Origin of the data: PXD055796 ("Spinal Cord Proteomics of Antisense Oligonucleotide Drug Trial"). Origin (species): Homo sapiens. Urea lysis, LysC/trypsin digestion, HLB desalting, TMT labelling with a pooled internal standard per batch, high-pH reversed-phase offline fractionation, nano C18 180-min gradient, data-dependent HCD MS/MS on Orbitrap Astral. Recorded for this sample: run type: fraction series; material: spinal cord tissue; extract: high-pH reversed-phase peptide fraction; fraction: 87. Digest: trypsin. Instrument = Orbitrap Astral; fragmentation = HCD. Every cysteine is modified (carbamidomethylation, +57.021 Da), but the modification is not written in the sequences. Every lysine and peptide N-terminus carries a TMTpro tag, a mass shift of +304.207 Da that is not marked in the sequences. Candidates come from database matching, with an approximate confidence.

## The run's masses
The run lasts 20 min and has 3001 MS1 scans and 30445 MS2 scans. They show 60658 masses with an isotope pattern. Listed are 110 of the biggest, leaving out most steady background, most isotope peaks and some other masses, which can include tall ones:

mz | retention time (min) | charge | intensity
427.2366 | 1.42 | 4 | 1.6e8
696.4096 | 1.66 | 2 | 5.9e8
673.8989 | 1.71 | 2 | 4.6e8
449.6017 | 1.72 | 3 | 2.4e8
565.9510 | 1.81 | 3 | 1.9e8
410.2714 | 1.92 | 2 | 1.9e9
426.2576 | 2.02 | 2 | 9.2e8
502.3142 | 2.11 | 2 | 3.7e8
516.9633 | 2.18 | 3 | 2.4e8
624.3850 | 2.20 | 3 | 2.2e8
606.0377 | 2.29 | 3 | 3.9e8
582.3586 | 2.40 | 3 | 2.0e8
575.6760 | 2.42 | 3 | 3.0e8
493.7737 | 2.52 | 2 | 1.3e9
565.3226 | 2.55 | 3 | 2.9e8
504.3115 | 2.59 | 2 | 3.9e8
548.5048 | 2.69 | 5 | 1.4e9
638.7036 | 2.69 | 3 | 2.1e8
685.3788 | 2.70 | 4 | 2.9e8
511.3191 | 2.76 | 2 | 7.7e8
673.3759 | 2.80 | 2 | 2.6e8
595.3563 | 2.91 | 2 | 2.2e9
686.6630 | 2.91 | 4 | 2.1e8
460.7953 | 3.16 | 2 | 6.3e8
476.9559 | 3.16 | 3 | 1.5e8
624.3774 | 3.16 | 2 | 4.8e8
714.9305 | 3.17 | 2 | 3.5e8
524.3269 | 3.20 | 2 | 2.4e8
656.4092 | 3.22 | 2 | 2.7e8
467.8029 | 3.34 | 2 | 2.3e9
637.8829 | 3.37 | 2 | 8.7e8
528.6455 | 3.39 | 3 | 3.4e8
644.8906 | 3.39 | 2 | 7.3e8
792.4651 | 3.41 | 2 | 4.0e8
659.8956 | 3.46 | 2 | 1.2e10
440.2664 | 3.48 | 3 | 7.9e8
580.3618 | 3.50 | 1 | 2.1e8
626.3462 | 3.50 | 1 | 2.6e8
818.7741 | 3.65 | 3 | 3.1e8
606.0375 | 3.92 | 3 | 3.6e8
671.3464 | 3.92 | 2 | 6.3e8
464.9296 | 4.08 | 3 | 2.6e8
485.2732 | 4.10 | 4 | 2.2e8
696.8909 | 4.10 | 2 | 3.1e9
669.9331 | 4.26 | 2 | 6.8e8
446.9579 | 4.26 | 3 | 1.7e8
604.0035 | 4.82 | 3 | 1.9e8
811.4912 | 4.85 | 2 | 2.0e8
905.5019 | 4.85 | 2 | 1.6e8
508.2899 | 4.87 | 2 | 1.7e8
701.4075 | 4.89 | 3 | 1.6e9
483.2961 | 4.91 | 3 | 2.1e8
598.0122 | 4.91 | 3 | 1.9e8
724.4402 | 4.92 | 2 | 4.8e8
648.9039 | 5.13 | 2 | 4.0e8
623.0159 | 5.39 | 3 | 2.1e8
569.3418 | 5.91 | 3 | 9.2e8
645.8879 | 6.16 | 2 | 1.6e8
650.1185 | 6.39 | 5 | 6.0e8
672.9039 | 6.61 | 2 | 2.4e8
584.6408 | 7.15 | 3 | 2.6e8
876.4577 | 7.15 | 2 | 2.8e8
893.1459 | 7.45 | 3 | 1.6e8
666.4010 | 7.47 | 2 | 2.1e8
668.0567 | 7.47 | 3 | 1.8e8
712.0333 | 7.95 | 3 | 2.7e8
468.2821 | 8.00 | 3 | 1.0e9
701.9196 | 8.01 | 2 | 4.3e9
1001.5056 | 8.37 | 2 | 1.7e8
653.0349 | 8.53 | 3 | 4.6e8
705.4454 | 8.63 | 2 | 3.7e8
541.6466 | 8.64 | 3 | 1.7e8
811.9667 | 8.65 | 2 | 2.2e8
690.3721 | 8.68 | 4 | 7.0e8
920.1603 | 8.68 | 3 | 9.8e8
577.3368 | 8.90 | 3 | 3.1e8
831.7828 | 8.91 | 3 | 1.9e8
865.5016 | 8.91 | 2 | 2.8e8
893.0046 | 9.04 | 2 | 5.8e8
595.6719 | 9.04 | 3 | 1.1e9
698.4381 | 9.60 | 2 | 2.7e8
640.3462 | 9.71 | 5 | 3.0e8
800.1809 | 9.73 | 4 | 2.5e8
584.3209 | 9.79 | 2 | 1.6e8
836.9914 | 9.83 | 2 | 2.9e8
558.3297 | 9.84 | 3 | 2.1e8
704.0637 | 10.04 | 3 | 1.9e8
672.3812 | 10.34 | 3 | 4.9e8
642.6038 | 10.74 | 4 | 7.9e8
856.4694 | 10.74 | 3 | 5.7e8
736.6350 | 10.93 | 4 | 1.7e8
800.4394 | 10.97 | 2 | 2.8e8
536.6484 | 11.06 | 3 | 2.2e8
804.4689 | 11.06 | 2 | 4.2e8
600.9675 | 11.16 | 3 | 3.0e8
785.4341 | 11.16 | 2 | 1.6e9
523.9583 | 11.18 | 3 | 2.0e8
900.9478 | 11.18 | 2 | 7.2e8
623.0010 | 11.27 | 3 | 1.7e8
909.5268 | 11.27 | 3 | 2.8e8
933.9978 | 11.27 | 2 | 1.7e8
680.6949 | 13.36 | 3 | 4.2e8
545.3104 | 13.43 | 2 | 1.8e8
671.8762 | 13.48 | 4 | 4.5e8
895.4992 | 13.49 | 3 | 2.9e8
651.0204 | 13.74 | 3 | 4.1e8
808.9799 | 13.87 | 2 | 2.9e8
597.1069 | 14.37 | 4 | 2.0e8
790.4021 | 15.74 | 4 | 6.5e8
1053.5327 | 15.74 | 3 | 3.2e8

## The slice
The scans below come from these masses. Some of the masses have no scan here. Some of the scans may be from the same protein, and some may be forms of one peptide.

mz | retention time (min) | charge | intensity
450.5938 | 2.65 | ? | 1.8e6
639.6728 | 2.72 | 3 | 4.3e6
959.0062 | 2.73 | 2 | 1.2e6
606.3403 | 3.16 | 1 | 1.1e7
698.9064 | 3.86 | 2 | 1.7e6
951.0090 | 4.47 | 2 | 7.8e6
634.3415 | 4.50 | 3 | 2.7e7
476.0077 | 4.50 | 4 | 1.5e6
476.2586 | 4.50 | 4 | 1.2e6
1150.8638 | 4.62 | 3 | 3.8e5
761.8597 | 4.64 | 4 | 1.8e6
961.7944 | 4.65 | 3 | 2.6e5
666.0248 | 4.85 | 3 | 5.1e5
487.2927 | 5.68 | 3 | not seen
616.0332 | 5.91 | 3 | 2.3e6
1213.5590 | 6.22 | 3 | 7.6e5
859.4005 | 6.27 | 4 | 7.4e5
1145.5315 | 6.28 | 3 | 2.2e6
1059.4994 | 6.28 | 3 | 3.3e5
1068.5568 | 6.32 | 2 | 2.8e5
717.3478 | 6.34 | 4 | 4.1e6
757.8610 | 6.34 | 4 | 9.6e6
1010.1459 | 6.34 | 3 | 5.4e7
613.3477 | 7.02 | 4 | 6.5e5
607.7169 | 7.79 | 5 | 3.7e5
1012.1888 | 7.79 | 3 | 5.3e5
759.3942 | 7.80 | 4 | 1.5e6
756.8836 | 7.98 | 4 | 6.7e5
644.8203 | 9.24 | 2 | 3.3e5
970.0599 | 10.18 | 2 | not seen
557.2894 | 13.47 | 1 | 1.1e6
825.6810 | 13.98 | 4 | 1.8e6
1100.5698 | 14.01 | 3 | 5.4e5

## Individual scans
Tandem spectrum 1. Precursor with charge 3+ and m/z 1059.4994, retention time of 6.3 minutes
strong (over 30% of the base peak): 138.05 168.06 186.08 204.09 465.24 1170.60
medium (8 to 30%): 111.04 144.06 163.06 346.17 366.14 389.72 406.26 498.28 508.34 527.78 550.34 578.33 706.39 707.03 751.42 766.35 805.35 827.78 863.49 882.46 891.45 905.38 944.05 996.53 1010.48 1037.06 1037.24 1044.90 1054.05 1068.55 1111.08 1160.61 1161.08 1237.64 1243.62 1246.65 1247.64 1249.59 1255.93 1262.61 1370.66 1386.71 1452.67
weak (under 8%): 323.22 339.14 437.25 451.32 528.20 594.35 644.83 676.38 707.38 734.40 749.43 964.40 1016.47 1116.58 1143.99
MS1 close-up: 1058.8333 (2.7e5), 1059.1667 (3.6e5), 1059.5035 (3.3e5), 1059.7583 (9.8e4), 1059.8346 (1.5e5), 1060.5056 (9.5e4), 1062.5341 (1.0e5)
Candidates, best first: unknown

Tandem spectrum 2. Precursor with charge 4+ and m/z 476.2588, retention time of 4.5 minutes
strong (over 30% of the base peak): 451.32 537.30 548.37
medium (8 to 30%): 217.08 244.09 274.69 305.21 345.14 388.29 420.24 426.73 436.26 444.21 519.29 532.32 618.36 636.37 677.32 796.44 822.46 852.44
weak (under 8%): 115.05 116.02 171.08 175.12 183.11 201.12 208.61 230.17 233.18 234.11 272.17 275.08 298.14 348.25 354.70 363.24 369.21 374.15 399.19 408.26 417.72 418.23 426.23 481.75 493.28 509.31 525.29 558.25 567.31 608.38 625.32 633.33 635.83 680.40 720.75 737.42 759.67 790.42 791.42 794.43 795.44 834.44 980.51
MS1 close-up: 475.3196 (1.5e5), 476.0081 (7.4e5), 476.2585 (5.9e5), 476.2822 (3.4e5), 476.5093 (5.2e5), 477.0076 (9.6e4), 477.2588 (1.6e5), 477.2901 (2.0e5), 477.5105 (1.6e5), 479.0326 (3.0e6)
Candidates, best first:
1. MTVTDQVNCPK selected as M+1, probability 99%
What each peak is:
  183.11 int(TV-H2O)
  201.12 int(TV)
  217.08 int(TD)
  244.09 int(DQ)
  274.69 y2^2
  275.08 int(NC)
  305.21 intact tag
  345.14 int(TDQ)
  354.70 y3^2
  374.15 int(VNC)
  408.26 a1
  436.26 b1
  444.21 int(VTDQ)
  451.32 y1
  509.31 a2
  519.29 b2-H2O
  525.29 y6^2
  537.30 b2
  548.37 y2
  608.38 a3
  618.36 b3-H2O
  633.33 y8^2
  636.37 b3
  737.42 b4
  822.46 y4
  834.44 b5-H2O
  852.44 b5
  980.51 b6

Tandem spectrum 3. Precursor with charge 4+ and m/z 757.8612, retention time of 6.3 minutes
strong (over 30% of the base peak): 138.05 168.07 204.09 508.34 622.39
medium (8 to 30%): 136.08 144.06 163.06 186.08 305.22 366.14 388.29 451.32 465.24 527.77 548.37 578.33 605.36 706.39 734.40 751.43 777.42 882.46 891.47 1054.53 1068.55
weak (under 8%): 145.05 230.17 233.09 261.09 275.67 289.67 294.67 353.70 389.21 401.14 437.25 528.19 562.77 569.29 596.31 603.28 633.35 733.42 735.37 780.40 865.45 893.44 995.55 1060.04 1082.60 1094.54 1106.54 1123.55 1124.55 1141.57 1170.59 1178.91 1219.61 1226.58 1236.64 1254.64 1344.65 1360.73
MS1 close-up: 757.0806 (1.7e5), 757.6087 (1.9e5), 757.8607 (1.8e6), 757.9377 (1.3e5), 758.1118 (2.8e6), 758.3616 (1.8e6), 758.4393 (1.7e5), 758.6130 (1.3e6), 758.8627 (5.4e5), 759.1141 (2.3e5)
Candidates, best first:
1. CIQAN[Glycan:HexNAc2Hex3]YSLMENGK, probability 90%
What each peak is:
  136.08 immonium Y
  138.05 ox HexNAc fragment
  144.06 ox HexNAc fragment
  168.07 ox HexNAc-2H2O
  186.08 ox HexNAc-H2O
  204.09 ox HexNAc
  233.09 int(ME-CO)
  261.09 int(ME)
  305.22 intact tag
  366.14 ox HexHexNAc
  437.25 a1
  451.32 y1
  465.24 b1
  508.34 y2
  528.19 ox Hex2HexNAc
  578.33 b2
  605.36 y3-NH3
  622.39 y3
  706.39 b3
  733.42 y4-H2O
  734.40 y4-NH3
  751.43 y4
  777.42 b4
  780.40 Y1^3
  865.45 y5-NH3
  882.46 y5
  891.47 b5
  995.55 y6
  1054.53 b6
  1068.55 Y0^2
  1082.60 y7
  1123.55 b7-H2O
  1124.55 b7-NH3
  1141.57 b7
  1236.64 b8-H2O
  1254.64 b8

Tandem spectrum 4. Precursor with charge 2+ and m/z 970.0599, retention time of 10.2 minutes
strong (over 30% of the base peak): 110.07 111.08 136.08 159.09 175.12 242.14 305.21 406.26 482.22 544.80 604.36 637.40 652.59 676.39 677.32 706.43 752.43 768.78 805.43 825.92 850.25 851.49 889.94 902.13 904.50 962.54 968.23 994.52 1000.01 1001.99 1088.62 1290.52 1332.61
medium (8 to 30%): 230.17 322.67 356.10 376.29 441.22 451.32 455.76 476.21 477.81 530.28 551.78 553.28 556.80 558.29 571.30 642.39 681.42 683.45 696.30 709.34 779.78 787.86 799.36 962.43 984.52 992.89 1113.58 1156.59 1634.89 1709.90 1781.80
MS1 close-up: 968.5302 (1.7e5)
Candidates, best first:
1. TVGNEVIAVDWK, probability 99%
What each peak is:
  159.09 immonium W
  305.21 intact tag
  406.26 b1
  451.32 y1
  637.40 y2
  676.39 b4
  752.43 y3
  805.43 b5
  851.49 y4
  904.50 b6
  1088.62 b8

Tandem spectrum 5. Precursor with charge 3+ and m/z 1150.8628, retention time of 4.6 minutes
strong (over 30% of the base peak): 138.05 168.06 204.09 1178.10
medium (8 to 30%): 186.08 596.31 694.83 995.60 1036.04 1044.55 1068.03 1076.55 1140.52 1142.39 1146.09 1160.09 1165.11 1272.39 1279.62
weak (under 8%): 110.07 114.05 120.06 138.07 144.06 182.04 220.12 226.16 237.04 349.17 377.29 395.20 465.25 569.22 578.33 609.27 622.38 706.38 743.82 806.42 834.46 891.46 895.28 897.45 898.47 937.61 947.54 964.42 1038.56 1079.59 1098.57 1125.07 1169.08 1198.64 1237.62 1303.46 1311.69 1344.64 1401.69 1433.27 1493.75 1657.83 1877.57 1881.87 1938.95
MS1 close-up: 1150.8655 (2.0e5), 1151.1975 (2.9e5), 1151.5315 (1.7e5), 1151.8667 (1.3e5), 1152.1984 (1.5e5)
Candidates, best first:
1. CIQAN[Glycan:HexNAc4Hex3]YSLM[Oxidation]ENGK, probability 90%
What each peak is:
  138.05 ox HexNAc fragment
  144.06 ox HexNAc fragment
  168.06 ox HexNAc-2H2O
  186.08 ox HexNAc-H2O
  204.09 ox HexNAc
  465.25 b1
  578.33 b2
  622.38 y3
  706.38 b3
  834.46 y5-CH4SO
  891.46 b5
  898.47 y5
  1076.55 Y0^2
  1098.57 y7
  1178.10 Y1^2
  1237.62 b8-NH3
  1279.62 Y2^2
  1311.69 y9-CH4SO
  1401.69 b9

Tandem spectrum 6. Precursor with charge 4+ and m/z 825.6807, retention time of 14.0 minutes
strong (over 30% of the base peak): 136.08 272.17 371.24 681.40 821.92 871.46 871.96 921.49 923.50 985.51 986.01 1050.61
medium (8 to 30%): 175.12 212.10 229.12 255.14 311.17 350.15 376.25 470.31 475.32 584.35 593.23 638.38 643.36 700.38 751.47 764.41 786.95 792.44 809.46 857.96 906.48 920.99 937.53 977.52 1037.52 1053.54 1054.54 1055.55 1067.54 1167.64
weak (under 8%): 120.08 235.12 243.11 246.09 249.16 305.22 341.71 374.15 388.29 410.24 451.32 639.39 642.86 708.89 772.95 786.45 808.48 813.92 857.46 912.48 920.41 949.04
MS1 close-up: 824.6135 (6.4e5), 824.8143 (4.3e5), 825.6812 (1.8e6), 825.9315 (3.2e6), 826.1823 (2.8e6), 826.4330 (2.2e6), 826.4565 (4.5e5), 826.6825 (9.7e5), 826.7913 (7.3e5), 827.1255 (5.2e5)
Candidates, best first:
1. AVYLGELPHDQDVVEYIMNQPNVVPR, probability 99%
What each peak is:
  136.08 immonium Y
  175.12 y1
  212.10 int(PN)
  229.12 int(VE)
  235.12 int(PH)
  243.11 int(NQ)
  246.09 int(MN)
  255.14 y2-NH3
  272.17 y2
  305.22 intact tag
  311.17 int(PNV)
  350.15 int(PHD)
  371.24 y3
  374.15 int(MNQ)
  376.25 b1
  410.24 int(PNVV)
  470.31 y4
  475.32 b2
  584.35 y5
  593.23 int(PHDQD)
  638.38 b3
  642.86 b9^2
  681.40 y6
  700.38 b10^2
  751.47 b4
  764.41 b11^2
  792.44 y7-NH3
  808.48 b5
  809.46 y7
  821.92 b12^2
  871.46 b13^2
  871.96 b13^2 M+1
  906.48 y8-NH3
  912.48 b14-NH3^2
  920.99 b14^2
  921.49 b14^2 M+1
  923.50 y8
  937.53 b6
  985.51 b15^2
  986.01 b15^2 M+1
  1037.52 y9-NH3
  1050.61 b7
  1054.54 y9
  1055.55 y9 M+1
  1167.64 y10

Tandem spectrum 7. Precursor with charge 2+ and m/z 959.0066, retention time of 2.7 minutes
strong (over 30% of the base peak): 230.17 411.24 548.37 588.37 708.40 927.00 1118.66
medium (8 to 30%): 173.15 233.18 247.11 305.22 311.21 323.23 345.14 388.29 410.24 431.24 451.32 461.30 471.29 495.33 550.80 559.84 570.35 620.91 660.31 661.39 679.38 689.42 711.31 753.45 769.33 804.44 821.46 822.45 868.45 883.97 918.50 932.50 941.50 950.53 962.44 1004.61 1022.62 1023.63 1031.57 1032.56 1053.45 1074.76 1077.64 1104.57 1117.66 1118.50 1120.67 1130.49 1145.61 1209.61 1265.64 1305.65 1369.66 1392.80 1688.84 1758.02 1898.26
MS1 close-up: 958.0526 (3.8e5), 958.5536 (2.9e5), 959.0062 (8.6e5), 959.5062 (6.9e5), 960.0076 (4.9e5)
Candidates, best first:
1. M[Oxidation]TVTDQVNCPK, probability 99%
What each peak is:
  305.22 intact tag
  345.14 int(TDQ)
  451.32 y1
  548.37 y2
  588.37 b3-CH4SO
  689.42 b4-CH4SO
  708.40 y3
  804.44 y4-H2O
  822.45 y4
  868.45 b5
  932.50 b6-CH4SO
  1031.57 b7-CH4SO
  1032.56 y6-NH3
  1145.61 b8-CH4SO
  1209.61 b8
  1265.64 y8
  1305.65 b9-CH4SO
  1369.66 b9

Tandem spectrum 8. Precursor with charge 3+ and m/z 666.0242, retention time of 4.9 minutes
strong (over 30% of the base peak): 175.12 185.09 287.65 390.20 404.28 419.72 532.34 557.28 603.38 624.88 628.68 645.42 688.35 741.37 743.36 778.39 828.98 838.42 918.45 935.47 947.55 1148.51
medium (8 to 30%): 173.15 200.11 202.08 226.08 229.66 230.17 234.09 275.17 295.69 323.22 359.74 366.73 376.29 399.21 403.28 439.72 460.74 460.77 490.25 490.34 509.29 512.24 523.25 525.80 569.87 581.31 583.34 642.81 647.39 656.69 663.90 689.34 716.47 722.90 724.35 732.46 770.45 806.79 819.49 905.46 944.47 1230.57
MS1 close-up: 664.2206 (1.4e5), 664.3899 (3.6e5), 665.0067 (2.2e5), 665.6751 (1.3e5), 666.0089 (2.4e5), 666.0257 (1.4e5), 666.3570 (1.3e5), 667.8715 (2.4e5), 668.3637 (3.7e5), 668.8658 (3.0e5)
Candidates, best first:
1. VQISSQNPPPSPMPGR, probability 99%
What each peak is:
  175.12 y1
  376.29 a1
  404.28 b1
  419.72 y8^2
  532.34 b2
  557.28 y5
  645.42 b3
  724.35 y7-NH3
  732.46 b4
  741.37 y7
  819.49 b5
  838.42 y8
  918.45 y9-NH3
  935.47 y9
  947.55 b6

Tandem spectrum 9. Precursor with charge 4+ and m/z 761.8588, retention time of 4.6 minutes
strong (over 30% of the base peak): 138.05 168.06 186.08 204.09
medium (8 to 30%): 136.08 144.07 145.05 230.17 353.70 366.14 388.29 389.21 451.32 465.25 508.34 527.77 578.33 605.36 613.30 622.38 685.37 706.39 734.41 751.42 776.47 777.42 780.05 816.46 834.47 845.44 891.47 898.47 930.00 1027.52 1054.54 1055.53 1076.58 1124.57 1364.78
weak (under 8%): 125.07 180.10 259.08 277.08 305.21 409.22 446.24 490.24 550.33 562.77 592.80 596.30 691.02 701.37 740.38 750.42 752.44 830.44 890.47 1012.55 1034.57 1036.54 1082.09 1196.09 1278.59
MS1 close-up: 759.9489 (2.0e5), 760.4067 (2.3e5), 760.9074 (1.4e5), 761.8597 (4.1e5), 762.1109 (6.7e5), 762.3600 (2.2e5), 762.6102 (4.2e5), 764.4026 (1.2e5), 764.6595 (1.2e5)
Candidates, best first: no reliable match

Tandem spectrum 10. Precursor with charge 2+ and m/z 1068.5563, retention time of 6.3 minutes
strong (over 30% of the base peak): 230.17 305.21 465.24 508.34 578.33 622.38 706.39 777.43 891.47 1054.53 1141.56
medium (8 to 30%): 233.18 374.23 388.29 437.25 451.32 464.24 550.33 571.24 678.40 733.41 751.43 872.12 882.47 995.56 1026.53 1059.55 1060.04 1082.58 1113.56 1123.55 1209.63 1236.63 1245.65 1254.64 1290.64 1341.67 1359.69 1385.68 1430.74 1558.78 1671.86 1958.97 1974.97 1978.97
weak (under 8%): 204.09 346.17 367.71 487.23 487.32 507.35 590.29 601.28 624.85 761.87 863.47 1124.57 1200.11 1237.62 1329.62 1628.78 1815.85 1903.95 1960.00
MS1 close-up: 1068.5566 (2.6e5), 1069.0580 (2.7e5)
Candidates, best first:
1. CIQANYSLMENGK, probability 99%
What each peak is:
  305.21 intact tag
  437.25 a1
  451.32 y1
  465.24 b1
  508.34 y2
  550.33 a2
  578.33 b2
  622.38 y3
  678.40 a3
  706.39 b3
  733.41 y4-H2O
  751.43 y4
  777.43 b4
  863.47 a5
  882.47 y5
  891.47 b5
  995.56 y6
  1026.53 a6
  1054.53 b6
  1059.55 precursor-H2O^2
  1060.04 precursor-NH3^2
  1082.58 y7
  1113.56 a7
  1123.55 b7-H2O
  1141.56 b7
  1236.63 b8-H2O
  1237.62 b8-NH3
  1245.65 y8
  1254.64 b8
  1341.67 y9-H2O
  1359.69 y9
  1385.68 b9
  1430.74 y10
  1558.78 y11
  1628.78 b11
  1671.86 y12

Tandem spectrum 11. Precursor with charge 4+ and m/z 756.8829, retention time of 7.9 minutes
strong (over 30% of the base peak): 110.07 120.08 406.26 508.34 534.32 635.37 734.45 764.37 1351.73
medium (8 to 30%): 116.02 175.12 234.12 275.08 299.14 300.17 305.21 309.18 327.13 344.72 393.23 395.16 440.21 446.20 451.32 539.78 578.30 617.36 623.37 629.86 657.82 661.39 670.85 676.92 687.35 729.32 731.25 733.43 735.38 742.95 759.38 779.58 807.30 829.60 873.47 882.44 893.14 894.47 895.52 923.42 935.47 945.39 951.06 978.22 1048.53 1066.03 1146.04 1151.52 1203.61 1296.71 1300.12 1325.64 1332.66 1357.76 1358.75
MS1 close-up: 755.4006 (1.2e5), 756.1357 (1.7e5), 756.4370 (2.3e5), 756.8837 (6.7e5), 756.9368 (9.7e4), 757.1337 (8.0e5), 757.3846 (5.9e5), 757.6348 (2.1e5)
Candidates, best first:
1. TQTVCNFT[Dehydrated]DGALVQHQEWDGK, probability 40%
2. TQTVCNFTD[Dehydrated]GALVQHQEWDGK, probability 35%
3. TQTVCNFTDGALVQHQE[Dehydrated]WDGK, probability 5%
4. something unlisted, probability 20%
What each peak is (best match):
  110.07 immonium H
  120.08 immonium F
  275.08 int(CN)
  305.21 intact tag
  327.13 int(T[Dehydrated]DGA)
  406.26 b1
  451.32 y1
  508.34 y2
  534.32 b2
  617.36 b3-H2O
  623.37 y3
  635.37 b3
  657.82 y8-NH3^2
  734.45 b4
  764.37 y17^3
  894.47 b5
  935.47 y14^2
  1048.53 y6-H2O
  1066.03 y16^2
  1146.04 y17^2
  1203.61 y7

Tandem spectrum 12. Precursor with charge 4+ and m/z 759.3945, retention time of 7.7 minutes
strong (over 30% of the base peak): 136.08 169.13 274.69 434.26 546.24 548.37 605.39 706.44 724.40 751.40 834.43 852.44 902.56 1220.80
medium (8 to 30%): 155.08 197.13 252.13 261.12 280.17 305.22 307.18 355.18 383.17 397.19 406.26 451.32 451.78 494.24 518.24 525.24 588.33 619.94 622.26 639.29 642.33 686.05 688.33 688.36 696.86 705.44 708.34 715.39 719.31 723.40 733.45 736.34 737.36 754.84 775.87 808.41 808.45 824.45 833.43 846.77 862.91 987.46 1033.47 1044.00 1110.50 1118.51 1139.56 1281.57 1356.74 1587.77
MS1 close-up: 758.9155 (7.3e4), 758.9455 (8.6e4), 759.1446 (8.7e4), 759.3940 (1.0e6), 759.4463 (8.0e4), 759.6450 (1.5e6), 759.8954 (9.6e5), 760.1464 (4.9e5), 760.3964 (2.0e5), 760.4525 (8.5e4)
Candidates, best first:
1. EPGYTPPGAGNQNPPGMYPVTGPK, probability 90%
What each peak is:
  136.08 immonium Y
  155.08 int(PG)
  169.13 int(PV-CO)
  197.13 int(PV)
  252.13 int(PPG)
  261.12 int(YP)
  274.69 y2^2
  383.17 int(PPGM)
  406.26 a1
  434.26 b1
  451.32 y1
  451.78 y6^2
  546.24 int(PPGMY)
  548.37 y2
  588.33 b3
  605.39 y3
  706.44 y4
  715.39 y11-H2O^2
  724.40 y11^2
  751.40 b4
  824.45 a5
  834.43 b5-H2O
  852.44 b5
  902.56 y6
  1587.77 b13

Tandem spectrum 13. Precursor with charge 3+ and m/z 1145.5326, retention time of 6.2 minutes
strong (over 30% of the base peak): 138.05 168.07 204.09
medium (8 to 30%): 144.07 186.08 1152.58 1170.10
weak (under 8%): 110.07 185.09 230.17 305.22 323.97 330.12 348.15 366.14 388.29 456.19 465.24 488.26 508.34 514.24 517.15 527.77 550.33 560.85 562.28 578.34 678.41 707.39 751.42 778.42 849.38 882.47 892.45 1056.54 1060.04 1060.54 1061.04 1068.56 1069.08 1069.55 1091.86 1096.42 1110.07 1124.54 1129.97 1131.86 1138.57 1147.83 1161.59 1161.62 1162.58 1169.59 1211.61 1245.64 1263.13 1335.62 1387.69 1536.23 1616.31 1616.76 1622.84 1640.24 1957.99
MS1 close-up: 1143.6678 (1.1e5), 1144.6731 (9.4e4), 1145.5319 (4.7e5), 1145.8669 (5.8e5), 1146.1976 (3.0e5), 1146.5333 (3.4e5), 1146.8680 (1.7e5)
Candidates, best first:
1. CIQAN[Glycan:HexNAc4Hex3]YSLMENGK, probability 90%
What each peak is:
  138.05 ox HexNAc fragment
  144.07 ox HexNAc fragment
  168.07 ox HexNAc-2H2O
  186.08 ox HexNAc-H2O
  204.09 ox HexNAc
  366.14 ox HexHexNAc
  465.24 b1
  508.34 y2
  550.33 a2
  578.34 b2
  751.42 y4
  882.47 y5
  1068.56 Y0^2
  1124.54 b7-NH3
  1170.10 Y1^2
  1245.64 y8

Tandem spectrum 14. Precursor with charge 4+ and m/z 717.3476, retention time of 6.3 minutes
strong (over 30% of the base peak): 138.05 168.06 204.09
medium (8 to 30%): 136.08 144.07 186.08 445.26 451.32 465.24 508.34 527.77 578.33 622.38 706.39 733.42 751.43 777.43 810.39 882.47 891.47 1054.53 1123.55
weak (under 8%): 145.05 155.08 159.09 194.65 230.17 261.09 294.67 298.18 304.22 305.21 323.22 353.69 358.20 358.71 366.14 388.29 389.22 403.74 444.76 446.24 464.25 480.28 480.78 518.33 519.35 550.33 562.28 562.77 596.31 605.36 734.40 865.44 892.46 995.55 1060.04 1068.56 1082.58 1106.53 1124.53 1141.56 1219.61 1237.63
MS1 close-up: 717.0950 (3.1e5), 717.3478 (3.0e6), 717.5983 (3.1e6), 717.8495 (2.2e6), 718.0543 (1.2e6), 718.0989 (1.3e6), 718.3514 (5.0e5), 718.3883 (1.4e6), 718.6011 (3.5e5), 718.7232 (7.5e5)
Candidates, best first: no reliable match

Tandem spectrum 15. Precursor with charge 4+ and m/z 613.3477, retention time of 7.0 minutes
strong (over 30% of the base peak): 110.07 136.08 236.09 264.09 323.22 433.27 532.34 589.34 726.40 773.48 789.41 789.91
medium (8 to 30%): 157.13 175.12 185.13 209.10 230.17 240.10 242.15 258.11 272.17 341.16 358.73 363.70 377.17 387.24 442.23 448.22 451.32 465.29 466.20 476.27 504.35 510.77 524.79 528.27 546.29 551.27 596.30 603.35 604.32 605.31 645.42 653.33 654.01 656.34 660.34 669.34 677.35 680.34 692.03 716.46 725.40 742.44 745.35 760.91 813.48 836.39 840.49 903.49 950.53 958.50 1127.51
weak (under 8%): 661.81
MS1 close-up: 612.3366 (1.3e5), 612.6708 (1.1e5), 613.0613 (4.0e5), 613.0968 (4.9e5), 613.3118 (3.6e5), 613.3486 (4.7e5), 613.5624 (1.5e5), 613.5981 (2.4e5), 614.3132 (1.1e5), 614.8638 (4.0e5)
Candidates, best first:
1. QVIAGVGALEQEHAQYK selected as M+1, probability 99%
What each peak is:
  110.07 immonium H
  136.08 immonium Y
  157.13 int(IA-CO)
  185.13 int(IA)
  209.10 int(HA)
  240.10 int(EQ-H2O)
  242.15 int(IAG)
  258.11 int(EQ)
  433.27 b1
  442.23 int(ALEQ)
  451.32 y1
  466.20 int(QEHA)
  504.35 a2
  532.34 b2
  604.32 y7^2
  645.42 b3
  716.46 b4
  725.40 y9^2
  742.44 y3
  760.91 y10^2
  773.48 b5
  789.41 y11^2
  789.91 y11^2 M+1
  813.48 y4
  950.53 y5

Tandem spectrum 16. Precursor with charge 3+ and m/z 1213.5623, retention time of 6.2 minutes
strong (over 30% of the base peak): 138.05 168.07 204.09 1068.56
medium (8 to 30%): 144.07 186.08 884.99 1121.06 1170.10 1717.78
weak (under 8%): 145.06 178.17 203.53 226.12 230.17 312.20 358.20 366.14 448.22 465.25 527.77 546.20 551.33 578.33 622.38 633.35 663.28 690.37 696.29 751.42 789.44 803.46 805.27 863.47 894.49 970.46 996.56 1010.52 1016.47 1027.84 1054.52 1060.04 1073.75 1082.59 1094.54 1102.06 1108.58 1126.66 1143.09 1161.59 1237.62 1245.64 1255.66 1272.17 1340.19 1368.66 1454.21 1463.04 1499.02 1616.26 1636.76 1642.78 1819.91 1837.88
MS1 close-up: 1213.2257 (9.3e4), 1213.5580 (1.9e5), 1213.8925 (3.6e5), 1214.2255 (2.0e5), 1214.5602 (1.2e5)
Candidates, best first:
1. CIQAN[Glycan:HexNAc5Hex3]YSLMENGK selected as M+1, probability 90%
What each peak is:
  138.05 ox HexNAc fragment
  144.07 ox HexNAc fragment
  168.07 ox HexNAc-2H2O
  186.08 ox HexNAc-H2O
  204.09 ox HexNAc
  366.14 ox HexHexNAc
  465.25 b1
  578.33 b2
  622.38 y3
  751.42 y4
  1054.52 b6
  1068.56 Y0^2
  1082.59 y7
  1170.10 Y1^2
  1237.62 b8-NH3
  1245.64 y8
  1368.66 b9-NH3

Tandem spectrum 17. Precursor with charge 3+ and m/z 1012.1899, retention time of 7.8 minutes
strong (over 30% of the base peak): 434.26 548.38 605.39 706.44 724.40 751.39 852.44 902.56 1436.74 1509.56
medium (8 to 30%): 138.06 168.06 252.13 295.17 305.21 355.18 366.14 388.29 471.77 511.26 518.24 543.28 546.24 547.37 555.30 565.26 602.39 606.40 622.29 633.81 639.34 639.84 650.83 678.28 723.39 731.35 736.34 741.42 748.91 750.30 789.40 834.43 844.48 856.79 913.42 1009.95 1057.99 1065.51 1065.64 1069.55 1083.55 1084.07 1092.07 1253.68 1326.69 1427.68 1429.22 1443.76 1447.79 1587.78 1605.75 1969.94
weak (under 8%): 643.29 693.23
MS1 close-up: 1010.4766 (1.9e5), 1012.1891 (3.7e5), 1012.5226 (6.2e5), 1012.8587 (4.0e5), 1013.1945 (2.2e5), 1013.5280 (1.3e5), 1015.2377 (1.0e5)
Same neutral mass as scan 12, at another charge and at about the same time. Shared peaks include scan 12's b4, b5, b13, y2, y3, y4, y6 and y11^2.
Candidates, best first:
1. EPGYTPPGAGNQNPPGMYPVTGPK, probability 90%
What each peak is:
  252.13 int(PPG)
  305.21 intact tag
  434.26 b1
  546.24 int(PPGMY)
  548.38 y2
  605.39 y3
  643.29 int(PPGMYP)
  706.44 y4
  723.39 a4
  724.40 y11^2
  751.39 b4
  834.43 b5-H2O
  852.44 b5
  902.56 y6
  1065.64 y7
  1083.55 y19-NH3^2
  1092.07 y19^2
  1253.68 y9
  1447.79 y11
  1587.78 b13
  1969.94 b17

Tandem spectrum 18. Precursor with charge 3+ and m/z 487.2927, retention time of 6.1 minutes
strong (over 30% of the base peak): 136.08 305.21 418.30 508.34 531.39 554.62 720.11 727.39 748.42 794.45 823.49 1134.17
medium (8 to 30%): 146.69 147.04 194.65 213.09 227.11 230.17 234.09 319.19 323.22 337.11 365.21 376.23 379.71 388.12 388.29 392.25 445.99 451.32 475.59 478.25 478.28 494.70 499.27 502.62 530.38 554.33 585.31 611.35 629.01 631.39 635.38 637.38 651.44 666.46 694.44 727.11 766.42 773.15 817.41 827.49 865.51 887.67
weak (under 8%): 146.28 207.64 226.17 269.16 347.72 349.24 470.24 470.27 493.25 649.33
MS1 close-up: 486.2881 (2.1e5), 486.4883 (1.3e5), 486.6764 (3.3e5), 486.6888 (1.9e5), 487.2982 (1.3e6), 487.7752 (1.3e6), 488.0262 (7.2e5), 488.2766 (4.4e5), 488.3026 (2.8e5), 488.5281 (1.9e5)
Candidates, best first:
1. LLYEEGK, probability 99%
What each peak is:
  136.08 immonium Y
  226.17 y1^2
  305.21 intact tag
  319.19 y3^2
  418.30 b1
  451.32 y1
  508.34 y2
  531.39 b2
  637.38 y3
  666.46 a3
  694.44 b3
  748.42 y4-H2O
  766.42 y4
  823.49 b4

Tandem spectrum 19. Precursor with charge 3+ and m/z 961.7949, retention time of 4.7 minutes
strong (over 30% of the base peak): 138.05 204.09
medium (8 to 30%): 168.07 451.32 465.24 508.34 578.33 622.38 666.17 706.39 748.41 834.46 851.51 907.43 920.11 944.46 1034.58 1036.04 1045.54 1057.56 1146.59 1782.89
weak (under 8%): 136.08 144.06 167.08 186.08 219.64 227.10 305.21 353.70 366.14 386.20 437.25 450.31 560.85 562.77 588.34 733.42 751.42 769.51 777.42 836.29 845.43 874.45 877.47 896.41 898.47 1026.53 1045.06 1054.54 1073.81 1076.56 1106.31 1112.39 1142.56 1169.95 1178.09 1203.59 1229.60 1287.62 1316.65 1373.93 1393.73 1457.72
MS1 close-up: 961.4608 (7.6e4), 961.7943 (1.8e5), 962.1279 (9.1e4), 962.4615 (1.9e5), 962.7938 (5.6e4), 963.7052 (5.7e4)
Candidates, best first:
1. CIQAN[Glycan:HexNAc2Hex2]YSLM[Oxidation]ENGK selected as M+1, probability 90%
What each peak is:
  136.08 immonium Y
  138.05 ox HexNAc fragment
  144.06 ox HexNAc fragment
  168.07 ox HexNAc-2H2O
  186.08 ox HexNAc-H2O
  204.09 ox HexNAc
  305.21 intact tag
  366.14 ox HexHexNAc
  437.25 a1
  451.32 y1
  465.24 b1
  508.34 y2
  578.33 b2
  622.38 y3
  706.39 b3
  733.42 y4-H2O
  751.42 y4
  777.42 b4
  834.46 y5-CH4SO
  874.45 b5-NH3
  898.47 y5
  907.43 Y3^3
  1026.53 a6
  1034.58 y7-CH4SO
  1054.54 b6
  1076.56 Y0^2
  1178.09 Y1^2

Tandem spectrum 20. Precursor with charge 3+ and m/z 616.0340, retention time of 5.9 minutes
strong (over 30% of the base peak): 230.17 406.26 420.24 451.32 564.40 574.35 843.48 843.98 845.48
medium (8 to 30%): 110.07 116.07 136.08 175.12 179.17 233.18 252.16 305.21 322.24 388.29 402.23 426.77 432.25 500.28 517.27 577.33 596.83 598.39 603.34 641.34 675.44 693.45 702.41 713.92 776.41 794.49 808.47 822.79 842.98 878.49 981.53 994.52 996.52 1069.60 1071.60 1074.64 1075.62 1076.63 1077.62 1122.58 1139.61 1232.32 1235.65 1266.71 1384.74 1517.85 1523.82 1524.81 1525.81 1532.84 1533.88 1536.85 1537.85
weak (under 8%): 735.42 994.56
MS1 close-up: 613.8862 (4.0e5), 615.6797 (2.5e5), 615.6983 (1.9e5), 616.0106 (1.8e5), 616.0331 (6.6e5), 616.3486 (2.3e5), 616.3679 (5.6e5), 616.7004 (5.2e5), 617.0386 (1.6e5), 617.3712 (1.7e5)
Candidates, best first:
1. DKWDELK, probability 99%
What each peak is:
  305.21 intact tag
  420.24 b1
  426.77 b2^2
  451.32 y1
  564.40 y2
  577.33 b4^2
  675.44 y3-H2O
  693.45 y3
  713.92 y6^2
  808.47 y4
  994.56 y5

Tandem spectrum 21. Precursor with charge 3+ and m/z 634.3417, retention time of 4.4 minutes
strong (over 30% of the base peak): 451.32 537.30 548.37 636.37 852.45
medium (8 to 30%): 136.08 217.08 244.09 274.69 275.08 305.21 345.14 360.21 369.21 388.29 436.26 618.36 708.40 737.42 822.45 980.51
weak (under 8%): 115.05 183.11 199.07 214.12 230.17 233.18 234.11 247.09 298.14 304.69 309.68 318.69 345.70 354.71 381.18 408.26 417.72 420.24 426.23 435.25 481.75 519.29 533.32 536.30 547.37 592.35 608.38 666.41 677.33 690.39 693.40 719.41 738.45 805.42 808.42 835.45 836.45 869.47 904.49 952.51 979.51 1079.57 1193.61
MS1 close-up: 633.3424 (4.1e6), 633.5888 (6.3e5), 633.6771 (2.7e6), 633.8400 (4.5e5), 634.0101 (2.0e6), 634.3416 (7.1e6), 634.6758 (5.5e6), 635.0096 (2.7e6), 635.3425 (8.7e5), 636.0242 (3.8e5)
Relative to scan 7, this peptide measures about 16.00 Da lighter. Recurring here: scan 7's y1, y2, y3 and y4. Moved by the same mass: scan 7's b5 to 852.45, b8 to 1193.61.
Candidates, best first:
1. MTVTDQVNCPK, probability 99%
What each peak is:
  199.07 int(TD-H2O)
  214.12 int(VN)
  217.08 int(TD)
  244.09 int(DQ)
  247.09 int(NC-CO)
  274.69 y2^2
  275.08 int(NC)
  305.21 intact tag
  345.14 int(TDQ)
  354.71 y3^2
  408.26 a1
  436.26 b1
  451.32 y1
  519.29 b2-H2O
  537.30 b2
  548.37 y2
  608.38 a3
  618.36 b3-H2O
  636.37 b3
  690.39 y3-H2O
  708.40 y3
  719.41 b4-H2O
  737.42 b4
  805.42 y4-NH3
  822.45 y4
  852.45 b5
  904.49 y5-NH3
  952.51 a6
  980.51 b6
  1079.57 b7
  1193.61 b8

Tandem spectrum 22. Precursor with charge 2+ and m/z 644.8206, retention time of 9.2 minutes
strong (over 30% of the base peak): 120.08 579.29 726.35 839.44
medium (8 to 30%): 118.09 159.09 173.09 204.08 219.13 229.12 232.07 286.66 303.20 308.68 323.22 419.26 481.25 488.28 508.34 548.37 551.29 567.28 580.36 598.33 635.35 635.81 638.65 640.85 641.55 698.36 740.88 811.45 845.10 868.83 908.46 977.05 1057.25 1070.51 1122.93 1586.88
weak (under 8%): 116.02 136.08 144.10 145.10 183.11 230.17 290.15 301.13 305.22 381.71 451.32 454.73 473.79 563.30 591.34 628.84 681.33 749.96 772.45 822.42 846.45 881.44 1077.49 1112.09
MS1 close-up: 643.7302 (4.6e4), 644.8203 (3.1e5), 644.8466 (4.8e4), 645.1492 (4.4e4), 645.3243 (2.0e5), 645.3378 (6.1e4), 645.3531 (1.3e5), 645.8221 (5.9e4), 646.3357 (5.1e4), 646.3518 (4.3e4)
Candidates, best first:
1. NCFLCATV, probability 99%
What each peak is:
  118.09 y1
  120.08 immonium F
  145.10 int(AT-CO)
  173.09 int(AT)
  204.08 int(CA-CO)
  219.13 y2
  232.07 int(CA)
  419.26 b1
  551.29 a2
  579.29 b2
  635.81 precursor-H2O^2
  698.36 a3
  726.35 b3
  811.45 a4
  822.42 b4-NH3
  839.44 b4
  1070.51 b6

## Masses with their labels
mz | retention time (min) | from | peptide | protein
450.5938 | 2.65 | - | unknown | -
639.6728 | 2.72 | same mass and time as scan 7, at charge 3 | M[Oxidation]TVTDQVNCPK | APOD
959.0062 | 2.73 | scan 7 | M[Oxidation]TVTDQVNCPK | APOD
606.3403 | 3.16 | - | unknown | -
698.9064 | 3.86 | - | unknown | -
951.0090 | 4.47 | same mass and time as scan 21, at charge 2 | MTVTDQVNCPK | APOD
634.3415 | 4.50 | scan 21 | MTVTDQVNCPK | APOD
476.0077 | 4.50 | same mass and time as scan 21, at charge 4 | MTVTDQVNCPK | APOD
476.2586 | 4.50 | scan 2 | MTVTDQVNCPK selected as M+1 | APOD
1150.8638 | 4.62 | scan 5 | CIQAN[Glycan:HexNAc4Hex3]YSLM[Oxidation]ENGK | APOD
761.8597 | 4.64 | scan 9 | unknown | -
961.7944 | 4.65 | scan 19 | CIQAN[Glycan:HexNAc2Hex2]YSLM[Oxidation]ENGK selected as M+1 | APOD
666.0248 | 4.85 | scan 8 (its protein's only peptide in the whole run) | VQISSQNPPPSPMPGR | TANC1 (rests on one peptide)
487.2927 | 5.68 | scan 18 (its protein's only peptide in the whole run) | LLYEEGK | CACNA2D3 (rests on one peptide)
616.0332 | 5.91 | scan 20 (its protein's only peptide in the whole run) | DKWDELK | PODXL (rests on one peptide)
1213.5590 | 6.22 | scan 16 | CIQAN[Glycan:HexNAc5Hex3]YSLMENGK selected as M+1 | APOD
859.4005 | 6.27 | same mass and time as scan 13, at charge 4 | CIQAN[Glycan:HexNAc4Hex3]YSLMENGK | APOD
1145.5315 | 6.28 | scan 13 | CIQAN[Glycan:HexNAc4Hex3]YSLMENGK | APOD
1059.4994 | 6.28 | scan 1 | unknown | -
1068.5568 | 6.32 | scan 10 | CIQANYSLMENGK | APOD
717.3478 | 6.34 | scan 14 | unknown | -
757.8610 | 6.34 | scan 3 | CIQAN[Glycan:HexNAc2Hex3]YSLMENGK | APOD
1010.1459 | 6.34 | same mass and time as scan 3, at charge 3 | CIQAN[Glycan:HexNAc2Hex3]YSLMENGK | APOD
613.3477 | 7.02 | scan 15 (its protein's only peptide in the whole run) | QVIAGVGALEQEHAQYK selected as M+1 | RASA3 (rests on one peptide)
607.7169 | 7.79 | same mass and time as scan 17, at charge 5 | EPGYTPPGAGNQNPPGMYPVTGPK | LPP
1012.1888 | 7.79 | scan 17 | EPGYTPPGAGNQNPPGMYPVTGPK | LPP
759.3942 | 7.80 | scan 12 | EPGYTPPGAGNQNPPGMYPVTGPK | LPP
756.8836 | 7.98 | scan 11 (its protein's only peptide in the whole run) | TQTVCNFT[Dehydrated]DGALVQHQEWDGK (site uncertain) | FABP5 (or a close relative) (rests on one peptide)
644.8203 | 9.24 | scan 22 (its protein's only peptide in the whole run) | NCFLCATV | EXOC1 (rests on one peptide)
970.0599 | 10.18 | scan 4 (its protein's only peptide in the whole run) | TVGNEVIAVDWK | FAM131B (rests on one peptide)
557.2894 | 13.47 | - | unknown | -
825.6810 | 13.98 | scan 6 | AVYLGELPHDQDVVEYIMNQPNVVPR | UGGT1
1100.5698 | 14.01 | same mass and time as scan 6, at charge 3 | AVYLGELPHDQDVVEYIMNQPNVVPR | UGGT1

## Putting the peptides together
- Scans 2, 3, 5, 7, 10, 13, 16, 19 and 21: 2 peptides of Apolipoprotein D (APOD, P05090). These scans cover residues 61-73 and 177-187 of its 189 residues.